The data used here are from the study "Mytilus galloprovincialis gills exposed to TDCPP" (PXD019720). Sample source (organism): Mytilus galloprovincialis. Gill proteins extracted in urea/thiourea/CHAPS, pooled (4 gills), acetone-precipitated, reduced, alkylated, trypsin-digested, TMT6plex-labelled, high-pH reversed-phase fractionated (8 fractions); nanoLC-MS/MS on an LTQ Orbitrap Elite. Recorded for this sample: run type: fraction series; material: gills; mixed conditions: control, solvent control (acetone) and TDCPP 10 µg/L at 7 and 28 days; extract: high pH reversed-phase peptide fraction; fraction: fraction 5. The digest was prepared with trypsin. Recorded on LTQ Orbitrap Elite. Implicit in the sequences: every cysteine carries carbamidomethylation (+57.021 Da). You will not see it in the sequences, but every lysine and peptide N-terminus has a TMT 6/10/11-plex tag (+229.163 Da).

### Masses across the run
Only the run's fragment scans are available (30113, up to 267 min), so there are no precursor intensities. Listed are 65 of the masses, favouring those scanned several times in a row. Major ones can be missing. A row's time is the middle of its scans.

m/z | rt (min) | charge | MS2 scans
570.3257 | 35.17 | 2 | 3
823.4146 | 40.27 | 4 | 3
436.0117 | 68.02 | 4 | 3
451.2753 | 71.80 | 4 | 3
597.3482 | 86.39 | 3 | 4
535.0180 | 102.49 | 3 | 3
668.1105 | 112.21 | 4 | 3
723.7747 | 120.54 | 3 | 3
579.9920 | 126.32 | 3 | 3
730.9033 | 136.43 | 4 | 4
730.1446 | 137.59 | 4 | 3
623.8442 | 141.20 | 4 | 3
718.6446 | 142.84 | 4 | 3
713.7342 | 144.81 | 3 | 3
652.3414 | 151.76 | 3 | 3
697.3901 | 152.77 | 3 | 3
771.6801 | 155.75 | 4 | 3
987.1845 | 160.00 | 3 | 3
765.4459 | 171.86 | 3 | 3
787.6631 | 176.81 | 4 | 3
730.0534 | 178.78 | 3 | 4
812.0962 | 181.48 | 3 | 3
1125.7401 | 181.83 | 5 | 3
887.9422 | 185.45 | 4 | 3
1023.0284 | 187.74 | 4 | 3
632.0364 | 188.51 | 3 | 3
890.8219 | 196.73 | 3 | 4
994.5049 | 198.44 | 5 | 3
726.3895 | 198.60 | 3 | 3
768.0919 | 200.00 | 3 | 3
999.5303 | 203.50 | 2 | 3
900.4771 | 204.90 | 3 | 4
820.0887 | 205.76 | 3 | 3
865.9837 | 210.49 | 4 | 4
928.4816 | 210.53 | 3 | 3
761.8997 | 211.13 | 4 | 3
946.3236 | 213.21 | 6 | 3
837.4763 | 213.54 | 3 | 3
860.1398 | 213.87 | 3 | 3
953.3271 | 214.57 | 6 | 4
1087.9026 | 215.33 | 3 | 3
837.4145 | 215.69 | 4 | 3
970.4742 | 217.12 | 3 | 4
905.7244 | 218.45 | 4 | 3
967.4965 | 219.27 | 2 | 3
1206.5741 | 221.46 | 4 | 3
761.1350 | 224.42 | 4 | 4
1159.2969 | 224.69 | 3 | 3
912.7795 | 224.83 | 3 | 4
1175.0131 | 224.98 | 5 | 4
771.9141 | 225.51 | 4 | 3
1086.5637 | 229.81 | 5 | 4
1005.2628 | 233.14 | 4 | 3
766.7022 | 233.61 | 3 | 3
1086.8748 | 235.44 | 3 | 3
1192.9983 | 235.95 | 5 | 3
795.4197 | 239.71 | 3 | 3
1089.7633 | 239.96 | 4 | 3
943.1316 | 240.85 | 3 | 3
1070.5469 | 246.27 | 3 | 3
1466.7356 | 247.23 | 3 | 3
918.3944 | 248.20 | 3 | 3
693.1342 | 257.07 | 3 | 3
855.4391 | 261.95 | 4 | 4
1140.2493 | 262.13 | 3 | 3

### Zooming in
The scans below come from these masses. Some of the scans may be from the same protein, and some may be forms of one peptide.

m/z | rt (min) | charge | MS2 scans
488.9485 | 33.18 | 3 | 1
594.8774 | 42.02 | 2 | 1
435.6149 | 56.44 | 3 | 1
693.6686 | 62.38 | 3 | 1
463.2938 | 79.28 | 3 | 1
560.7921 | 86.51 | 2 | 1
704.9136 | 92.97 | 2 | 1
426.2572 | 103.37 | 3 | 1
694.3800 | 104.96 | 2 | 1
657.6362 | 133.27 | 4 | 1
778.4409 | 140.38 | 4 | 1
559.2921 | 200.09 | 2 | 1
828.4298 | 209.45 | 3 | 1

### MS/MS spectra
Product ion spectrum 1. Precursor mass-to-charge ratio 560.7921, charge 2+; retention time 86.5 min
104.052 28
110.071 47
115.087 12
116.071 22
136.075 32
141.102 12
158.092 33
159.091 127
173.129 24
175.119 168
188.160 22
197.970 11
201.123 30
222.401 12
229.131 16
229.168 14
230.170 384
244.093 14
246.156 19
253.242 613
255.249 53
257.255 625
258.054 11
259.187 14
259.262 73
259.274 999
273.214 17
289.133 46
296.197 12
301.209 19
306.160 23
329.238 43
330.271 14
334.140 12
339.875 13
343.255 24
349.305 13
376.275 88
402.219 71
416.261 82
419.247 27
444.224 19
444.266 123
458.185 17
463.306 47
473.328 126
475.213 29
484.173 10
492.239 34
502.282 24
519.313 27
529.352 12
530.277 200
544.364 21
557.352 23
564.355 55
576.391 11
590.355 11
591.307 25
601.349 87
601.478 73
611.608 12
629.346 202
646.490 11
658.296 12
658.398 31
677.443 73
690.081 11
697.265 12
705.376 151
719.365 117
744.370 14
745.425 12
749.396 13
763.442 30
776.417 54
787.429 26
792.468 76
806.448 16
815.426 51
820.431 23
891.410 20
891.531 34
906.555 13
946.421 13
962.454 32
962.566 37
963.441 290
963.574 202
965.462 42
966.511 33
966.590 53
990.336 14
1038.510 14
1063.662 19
Identified fragments: 230.17 (intact tag); 629.35 (b4); 530.28 (b3); 175.12 (y1); 159.09 (W immonium); 719.37 (y5); 601.35 (a4); 402.22 (b2); 815.43 (b5); 289.13 (y2-NH3); 492.24 (y3); 158.09 (y1-NH3); 475.21 (y3-NH3); 104.05 (M immonium); 787.43 (a5); 591.31 (y4); 502.28 (a3); 306.16 (y2)
Proposed peptide: GDQVWMR, probability 0.98
Likely interfering peptide: AAFADAVAR, charge 2, m/z 560.82; its peaks: 246.16 (y2); 416.26 (y4); 519.31 (b3); 705.38 (b5); 749.40 (y7); 776.42 (b6); 820.43 (y8)

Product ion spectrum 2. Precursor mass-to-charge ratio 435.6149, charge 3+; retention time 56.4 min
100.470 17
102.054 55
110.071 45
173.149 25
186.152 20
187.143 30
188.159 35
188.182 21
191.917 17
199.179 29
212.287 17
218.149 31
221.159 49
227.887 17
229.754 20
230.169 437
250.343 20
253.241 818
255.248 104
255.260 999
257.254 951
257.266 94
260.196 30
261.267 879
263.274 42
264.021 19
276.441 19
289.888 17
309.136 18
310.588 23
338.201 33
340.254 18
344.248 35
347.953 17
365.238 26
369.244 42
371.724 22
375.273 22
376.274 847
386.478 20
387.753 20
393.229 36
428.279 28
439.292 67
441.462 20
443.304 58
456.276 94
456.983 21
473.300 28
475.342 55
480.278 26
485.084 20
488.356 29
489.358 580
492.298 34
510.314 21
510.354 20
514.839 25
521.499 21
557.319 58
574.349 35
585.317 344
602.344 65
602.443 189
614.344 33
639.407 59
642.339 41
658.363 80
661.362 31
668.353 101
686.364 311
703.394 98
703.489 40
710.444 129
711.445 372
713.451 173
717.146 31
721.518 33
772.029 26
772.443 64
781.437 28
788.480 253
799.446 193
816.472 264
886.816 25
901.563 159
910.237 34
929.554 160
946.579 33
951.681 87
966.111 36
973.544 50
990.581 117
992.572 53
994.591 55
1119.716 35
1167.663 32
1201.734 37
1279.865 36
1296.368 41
Identified fragments: 376.27 (y1); 489.36 (y2); 230.17 (intact tag); 585.32 (b3-NH3); 686.36 (b4-NH3); 816.47 (b5); 788.48 (a5); 799.45 (b5-NH3); 602.44 (y3); 929.55 (b6); 901.56 (y6-H2O); 703.39 (b4); 456.28 (b2-NH3); 602.34 (b3); 102.05 (E immonium); 703.49 (y4); 574.35 (a3); 473.30 (b2)
Proposed peptide: RSETIIK, probability 0.65

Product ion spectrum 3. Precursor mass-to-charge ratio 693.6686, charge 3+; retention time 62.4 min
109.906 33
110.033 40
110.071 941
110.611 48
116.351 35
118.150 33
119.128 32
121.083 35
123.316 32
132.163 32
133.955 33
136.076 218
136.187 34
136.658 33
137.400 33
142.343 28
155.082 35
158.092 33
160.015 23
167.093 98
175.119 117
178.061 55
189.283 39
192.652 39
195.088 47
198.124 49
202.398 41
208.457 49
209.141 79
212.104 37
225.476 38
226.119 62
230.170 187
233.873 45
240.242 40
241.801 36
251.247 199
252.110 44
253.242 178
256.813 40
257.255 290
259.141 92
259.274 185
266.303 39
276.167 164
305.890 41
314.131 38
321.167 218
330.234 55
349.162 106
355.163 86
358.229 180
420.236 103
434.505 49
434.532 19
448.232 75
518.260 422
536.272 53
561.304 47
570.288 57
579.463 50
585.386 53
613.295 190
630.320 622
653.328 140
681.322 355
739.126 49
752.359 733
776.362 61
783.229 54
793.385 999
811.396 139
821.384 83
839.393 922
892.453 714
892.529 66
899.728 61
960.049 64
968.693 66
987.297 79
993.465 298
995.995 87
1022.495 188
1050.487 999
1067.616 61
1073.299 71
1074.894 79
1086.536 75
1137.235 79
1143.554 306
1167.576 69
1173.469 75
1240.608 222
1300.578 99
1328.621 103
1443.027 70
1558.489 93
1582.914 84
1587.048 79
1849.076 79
Identified fragments: 793.39 (y6); 1050.49 (b8); 110.07 (H immonium); 839.39 (b5); 752.36 (b4); 892.45 (y7); 630.32 (y5); 518.26 (b2); 681.32 (b3); 1143.55 (y10); 993.47 (b7); 1240.61 (y11); 136.08 (Y immonium); 613.30 (y5-NH3); 1022.50 (a8); 230.17 (intact tag); 358.23 (b1); 276.17 (y2); 653.33 (a3); 811.40 (a5); 175.12 (y1); 349.16 (PGGH internal); 167.09 (GH-CO internal); 259.14 (y2-NH3); 355.16 (PQE internal); 821.38 (b5-H2O); 1086.54 (y9); 448.23 (PGGHV internal); 226.12 (PQ internal); 776.36 (y6-NH3); 330.23 (a1); 198.12 (PQ-CO internal); 195.09 (GH internal); 252.11 (GGH internal); 212.10 (PGG internal); 155.08 (PG internal); 158.09 (y1-NH3)
Proposed peptide: QCYASPGGHVYPQETR, probability 0.99

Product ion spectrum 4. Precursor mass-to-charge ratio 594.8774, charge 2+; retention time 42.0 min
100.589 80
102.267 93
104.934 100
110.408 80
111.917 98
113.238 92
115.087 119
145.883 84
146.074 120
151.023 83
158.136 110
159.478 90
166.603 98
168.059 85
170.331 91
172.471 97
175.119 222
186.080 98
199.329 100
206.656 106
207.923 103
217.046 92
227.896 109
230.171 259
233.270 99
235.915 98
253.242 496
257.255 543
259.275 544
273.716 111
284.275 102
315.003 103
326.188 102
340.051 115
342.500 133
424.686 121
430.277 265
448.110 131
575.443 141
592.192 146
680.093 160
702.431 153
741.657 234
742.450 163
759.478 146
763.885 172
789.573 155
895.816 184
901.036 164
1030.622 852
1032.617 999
Identified fragments: no assignments
Proposed peptide: not identified

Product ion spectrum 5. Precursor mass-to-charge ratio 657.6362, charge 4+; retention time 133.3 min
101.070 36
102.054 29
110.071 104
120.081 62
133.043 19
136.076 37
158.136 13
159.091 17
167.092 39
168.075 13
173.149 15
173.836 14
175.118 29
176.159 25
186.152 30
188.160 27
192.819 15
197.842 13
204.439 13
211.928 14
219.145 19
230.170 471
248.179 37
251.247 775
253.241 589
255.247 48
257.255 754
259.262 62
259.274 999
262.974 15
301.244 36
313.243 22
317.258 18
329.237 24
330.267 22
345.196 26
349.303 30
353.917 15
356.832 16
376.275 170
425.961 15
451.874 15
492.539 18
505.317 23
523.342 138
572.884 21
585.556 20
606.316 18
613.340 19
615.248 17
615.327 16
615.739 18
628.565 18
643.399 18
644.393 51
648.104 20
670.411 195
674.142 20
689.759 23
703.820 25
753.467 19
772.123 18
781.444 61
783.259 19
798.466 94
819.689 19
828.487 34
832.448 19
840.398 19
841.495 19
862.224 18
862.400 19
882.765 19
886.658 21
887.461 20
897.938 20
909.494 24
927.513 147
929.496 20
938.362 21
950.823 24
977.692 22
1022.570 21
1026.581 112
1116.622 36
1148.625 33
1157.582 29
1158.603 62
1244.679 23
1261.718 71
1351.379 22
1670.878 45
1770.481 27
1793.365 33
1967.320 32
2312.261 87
Identified fragments: 230.17 (intact tag); 670.41 (y3); 376.28 (y1); 927.51 (y5); 523.34 (y2); 1026.58 (y6); 798.47 (y4); 120.08 (F immonium); 781.44 (y4-NH3); 101.07 (Q immonium); 1116.62 (b6); 301.24 (a1); 102.05 (E immonium); 329.24 (b1); 909.49 (y5-H2O); 1244.68 (b7)
Proposed peptide: VKN(+0.98)GEEQKVEQFFK, probability 0.90

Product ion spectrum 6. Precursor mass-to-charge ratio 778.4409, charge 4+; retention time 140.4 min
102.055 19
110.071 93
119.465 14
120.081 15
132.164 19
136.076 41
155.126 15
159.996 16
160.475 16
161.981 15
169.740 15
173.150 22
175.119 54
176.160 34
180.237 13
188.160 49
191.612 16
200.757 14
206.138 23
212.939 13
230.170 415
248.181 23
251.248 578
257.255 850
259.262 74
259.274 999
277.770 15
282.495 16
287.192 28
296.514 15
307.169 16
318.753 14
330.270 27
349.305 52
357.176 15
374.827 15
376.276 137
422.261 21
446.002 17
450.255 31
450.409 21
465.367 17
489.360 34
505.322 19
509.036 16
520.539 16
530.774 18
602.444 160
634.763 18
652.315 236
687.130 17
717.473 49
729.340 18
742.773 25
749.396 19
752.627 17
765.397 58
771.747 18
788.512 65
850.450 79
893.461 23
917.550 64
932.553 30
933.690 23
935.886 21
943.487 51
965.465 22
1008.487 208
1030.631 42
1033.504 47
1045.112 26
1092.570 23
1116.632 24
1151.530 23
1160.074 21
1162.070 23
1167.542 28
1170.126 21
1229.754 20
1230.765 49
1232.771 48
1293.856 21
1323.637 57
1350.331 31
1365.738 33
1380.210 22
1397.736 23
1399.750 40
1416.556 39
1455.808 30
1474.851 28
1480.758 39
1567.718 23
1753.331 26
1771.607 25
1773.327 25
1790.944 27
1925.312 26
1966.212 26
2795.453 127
Identified fragments: 230.17 (intact tag); 652.32 (b4); 1008.49 (b7); 602.44 (y3); 376.28 (y1); 788.51 (y5); 917.55 (y6); 765.40 (b5); 717.47 (y4); 1030.63 (y7); 136.08 (Y immonium); 1480.76 (b9); 489.36 (y2); 1365.74 (b8); 450.26 (b2); 287.19 (b1); 893.46 (b6); 422.26 (a2); 102.06 (E immonium); 357.18 (DLQ internal)
Proposed peptide: GYSDLQDKDQDKLEADLLK, probability 0.99

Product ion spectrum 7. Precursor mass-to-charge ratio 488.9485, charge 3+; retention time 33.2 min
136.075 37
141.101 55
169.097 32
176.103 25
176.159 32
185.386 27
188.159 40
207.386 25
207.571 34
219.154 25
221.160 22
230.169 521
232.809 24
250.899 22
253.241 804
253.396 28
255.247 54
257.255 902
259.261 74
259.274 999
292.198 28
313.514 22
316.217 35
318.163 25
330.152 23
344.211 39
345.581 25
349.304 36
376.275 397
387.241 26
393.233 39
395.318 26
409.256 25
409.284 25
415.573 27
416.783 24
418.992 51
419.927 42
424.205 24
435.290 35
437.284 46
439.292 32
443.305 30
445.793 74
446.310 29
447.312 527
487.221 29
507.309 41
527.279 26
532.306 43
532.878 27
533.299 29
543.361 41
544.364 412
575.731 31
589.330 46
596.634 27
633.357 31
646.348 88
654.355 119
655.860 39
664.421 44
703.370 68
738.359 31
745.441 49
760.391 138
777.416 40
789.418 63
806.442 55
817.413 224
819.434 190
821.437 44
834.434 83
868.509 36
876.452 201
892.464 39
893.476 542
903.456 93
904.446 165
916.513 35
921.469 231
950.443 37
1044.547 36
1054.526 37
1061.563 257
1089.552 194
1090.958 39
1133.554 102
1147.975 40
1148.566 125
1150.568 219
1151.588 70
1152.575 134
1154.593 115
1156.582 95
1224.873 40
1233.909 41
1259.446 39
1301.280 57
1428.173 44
Identified fragments: no assignments
Proposed peptide: no reliable match

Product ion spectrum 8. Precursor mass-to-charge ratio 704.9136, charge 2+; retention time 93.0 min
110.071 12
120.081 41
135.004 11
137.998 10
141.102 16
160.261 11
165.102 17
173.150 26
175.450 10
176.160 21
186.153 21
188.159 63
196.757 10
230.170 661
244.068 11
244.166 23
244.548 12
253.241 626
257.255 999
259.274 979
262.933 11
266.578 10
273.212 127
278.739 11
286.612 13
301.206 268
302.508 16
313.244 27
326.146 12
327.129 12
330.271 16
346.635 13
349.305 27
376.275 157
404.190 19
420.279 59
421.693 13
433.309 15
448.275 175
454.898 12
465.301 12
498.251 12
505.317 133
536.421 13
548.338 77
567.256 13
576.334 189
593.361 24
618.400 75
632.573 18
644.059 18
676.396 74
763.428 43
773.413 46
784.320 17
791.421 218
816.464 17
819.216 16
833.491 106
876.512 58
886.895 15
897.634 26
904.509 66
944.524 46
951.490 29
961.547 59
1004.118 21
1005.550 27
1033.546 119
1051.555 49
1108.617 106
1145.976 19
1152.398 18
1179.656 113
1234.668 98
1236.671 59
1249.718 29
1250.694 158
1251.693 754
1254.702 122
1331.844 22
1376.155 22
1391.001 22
Identified fragments: 230.17 (intact tag); 301.21 (b1); 791.42 (b5); 576.33 (b3); 448.28 (b2); 376.28 (y1); 505.32 (y2); 273.21 (a1); 1033.55 (b7); 1108.62 (y7); 833.49 (y5); 548.34 (a3); 618.40 (y3); 904.51 (b6); 961.55 (y6); 420.28 (a2); 876.51 (a6); 773.41 (b5-H2O); 944.52 (y6-NH3); 763.43 (a5); 120.08 (F immonium); 1005.55 (a7); 404.19 (FQQ internal); 816.46 (y5-NH3)
Proposed peptide: AFQQSIEK, probability 0.99

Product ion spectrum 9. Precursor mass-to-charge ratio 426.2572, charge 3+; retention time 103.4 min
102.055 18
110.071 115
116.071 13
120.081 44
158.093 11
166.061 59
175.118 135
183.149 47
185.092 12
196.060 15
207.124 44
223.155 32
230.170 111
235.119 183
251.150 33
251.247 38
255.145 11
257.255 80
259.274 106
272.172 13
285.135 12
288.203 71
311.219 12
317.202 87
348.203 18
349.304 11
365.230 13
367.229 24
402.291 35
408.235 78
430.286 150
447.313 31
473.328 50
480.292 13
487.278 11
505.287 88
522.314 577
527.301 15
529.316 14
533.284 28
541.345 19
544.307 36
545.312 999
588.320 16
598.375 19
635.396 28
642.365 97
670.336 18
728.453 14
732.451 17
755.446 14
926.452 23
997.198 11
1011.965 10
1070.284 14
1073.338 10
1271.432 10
Identified fragments: 545.31 (b3); 522.31 (y4); 235.12 (PH internal); 430.29 (b2); 175.12 (y1); 110.07 (H immonium); 230.17 (intact tag); 642.37 (b4); 505.29 (y4-NH3); 317.20 (b1); 408.24 (y3-NH3); 288.20 (y2); 207.12 (PH-CO internal); 402.29 (a2); 251.15 (HL internal); 223.16 (HL-CO internal); 635.40 (y5); 348.20 (LPH internal); 732.45 (y6); 527.30 (b3-H2O); 755.45 (b5); 158.09 (y1-NH3)
Proposed peptide: SLDPLPHLR, probability 0.99

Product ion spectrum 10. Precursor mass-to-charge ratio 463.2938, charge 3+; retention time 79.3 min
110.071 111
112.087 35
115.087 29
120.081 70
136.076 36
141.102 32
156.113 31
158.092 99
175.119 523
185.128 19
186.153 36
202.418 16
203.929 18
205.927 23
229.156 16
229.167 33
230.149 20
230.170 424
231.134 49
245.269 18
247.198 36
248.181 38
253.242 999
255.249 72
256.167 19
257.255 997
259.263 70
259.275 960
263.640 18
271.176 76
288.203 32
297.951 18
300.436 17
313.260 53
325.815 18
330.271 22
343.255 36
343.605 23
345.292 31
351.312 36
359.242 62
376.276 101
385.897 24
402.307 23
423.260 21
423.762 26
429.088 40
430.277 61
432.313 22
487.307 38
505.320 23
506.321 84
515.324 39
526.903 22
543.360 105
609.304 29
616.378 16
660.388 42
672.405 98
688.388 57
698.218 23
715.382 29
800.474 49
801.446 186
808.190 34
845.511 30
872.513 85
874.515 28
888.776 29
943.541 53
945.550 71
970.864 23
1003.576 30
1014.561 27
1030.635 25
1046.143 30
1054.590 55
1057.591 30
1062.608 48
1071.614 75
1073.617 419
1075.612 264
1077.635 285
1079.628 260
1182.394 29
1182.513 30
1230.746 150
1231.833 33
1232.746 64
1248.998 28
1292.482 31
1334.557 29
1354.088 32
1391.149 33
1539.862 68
Identified fragments: 175.12 (y1); 230.17 (intact tag); 801.45 (y7); 543.36 (y5); 158.09 (y1-NH3); 672.41 (y6); 506.32 (b5-H2O^2); 271.18 (y2-NH3); 359.24 (y3); 430.28 (y4); 515.32 (b5^2); 112.09 (R-NH3 immonium); 288.20 (y2); 845.51 (b3); 423.26 (b3^2)
Proposed peptide: KEEIAALR, probability 0.80; or KEELAALR, probability 0.20
I/L variants: identical fragment masses.

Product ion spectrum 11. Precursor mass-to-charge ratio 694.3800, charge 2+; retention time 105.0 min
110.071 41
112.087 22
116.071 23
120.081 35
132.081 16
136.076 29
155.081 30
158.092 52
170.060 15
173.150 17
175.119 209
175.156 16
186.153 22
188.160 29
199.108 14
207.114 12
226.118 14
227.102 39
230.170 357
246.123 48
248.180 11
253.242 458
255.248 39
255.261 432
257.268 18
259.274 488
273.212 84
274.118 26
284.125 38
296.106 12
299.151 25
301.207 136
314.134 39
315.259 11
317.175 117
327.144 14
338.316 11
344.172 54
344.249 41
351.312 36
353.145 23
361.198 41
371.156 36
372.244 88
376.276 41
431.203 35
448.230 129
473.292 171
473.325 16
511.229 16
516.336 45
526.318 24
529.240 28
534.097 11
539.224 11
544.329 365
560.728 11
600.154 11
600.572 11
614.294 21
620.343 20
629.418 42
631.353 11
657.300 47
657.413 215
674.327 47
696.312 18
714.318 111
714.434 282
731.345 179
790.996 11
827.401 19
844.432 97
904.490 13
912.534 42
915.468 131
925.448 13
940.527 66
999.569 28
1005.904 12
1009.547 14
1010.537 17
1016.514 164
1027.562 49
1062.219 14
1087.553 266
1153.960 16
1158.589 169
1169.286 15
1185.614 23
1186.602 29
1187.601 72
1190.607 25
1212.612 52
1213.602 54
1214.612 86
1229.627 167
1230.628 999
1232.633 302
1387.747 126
Identified fragments: 544.33 (b4); 230.17 (intact tag); 714.43 (b6); 1087.55 (y10); 657.41 (b5); 175.12 (y1); 731.35 (y6); 473.29 (b3); 1016.51 (y9); 301.21 (b1); 915.47 (y8); 448.23 (y3); 1387.75 (parent); 714.32 (y6-NH3); 844.43 (y7); 372.24 (b2); 273.21 (a1); 940.53 (b8); 344.17 (y2-NH3); 158.09 (y1-NH3); 1027.56 (b9); 674.33 (y5); 657.30 (y5-NH3); 516.34 (a4); 912.53 (a8); 629.42 (a5); 361.20 (y2); 344.25 (a2); 314.13 (PES internal); 284.13 (GPE internal); 371.16 (GPES internal); 431.20 (y3-NH3); 999.57 (a9); 526.32 (b4-H2O); 112.09 (R-NH3 immonium); 827.40 (y7-NH3); 1009.55 (b9-H2O)
Proposed peptide: AATAIGPESWR, probability 0.99

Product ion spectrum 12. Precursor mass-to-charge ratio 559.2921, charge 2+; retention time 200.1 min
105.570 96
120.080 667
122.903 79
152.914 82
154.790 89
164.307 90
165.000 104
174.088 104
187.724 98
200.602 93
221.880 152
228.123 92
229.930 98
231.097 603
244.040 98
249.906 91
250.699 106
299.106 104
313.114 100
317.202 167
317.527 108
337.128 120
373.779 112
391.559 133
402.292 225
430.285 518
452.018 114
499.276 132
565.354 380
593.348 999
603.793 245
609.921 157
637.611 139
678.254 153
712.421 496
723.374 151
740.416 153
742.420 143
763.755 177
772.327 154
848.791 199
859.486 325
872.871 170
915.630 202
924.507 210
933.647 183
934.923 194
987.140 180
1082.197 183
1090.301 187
Identified fragments: 593.35 (b3); 120.08 (F immonium); 231.10 (y2); 430.29 (b2); 712.42 (a4); 565.35 (a3); 402.29 (a2); 317.20 (b1); 740.42 (b4)
Proposed peptide: SLYFFPD, probability 0.90

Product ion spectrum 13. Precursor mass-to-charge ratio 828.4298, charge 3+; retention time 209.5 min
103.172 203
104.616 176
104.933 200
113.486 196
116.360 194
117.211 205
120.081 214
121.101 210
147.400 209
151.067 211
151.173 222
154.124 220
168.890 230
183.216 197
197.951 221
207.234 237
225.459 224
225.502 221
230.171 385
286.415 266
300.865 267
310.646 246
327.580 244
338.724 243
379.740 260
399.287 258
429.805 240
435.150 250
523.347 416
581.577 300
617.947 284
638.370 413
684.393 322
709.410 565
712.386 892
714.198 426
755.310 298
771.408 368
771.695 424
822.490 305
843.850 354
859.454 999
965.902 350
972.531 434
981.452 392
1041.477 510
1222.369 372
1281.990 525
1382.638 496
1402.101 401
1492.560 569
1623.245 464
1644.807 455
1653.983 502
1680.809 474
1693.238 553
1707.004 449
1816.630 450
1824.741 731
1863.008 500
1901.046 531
Identified fragments: 859.45 (b5); 712.39 (b4); 709.41 (y4); 972.53 (b6); 523.35 (y2); 638.37 (y3); 230.17 (intact tag); 684.39 (a4); 822.49 (y5); 120.08 (F immonium)
Proposed peptide: ATFYFLGGETEESLADFK, probability 0.90

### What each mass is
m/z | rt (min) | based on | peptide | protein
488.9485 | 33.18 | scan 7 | not assigned | -
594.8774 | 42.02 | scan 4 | not assigned | -
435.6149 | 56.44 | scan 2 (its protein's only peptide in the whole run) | RSETIIK (uncertain) | Uncharacterized protein (A0A8B6EIC9), if the peptide is right (rests on one peptide)
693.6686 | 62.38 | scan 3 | QCYASPGGHVYPQETR | Thioredoxin peroxidase (A0A8B6GQK5)
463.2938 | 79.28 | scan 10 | KEEIAALR (I or L uncertain) | FHA domain-containing protein (A0A8B6FS94)
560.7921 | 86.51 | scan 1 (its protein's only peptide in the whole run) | GDQVWMR | MgC1q15 (rests on one peptide)
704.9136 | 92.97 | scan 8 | AFQQSIEK | Aminopeptidase (A0A8B6HNS1)
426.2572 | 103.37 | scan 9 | SLDPLPHLR | Uncharacterized protein (A0A8B6F9D5)
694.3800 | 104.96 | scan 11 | AATAIGPESWR | Uncharacterized protein (A0A8B6F9D5)
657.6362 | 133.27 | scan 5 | VKN(+0.98)GEEQKVEQFFK | Glucose-6-phosphate 1-dehydrogenase (A0A8B6F4F8)
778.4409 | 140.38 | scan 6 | GYSDLQDKDQDKLEADLLK | PARP-type domain-containing protein (A0A8B6FDX7)
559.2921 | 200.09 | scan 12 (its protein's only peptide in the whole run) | SLYFFPD | Caspase 2 (A0A8B6BZ93) (rests on one peptide)
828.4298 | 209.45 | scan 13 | ATFYFLGGETEESLADFK | Mitochondrial import receptor subunit TOM70 (A0A8B6EBS0)

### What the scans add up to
- Scans 9 and 11: 2 peptides of Uncharacterized protein (MGAL_10B086824, A0A8B6F9D5). These scans cover residues 6-16 and 42-50 of its 159 residues.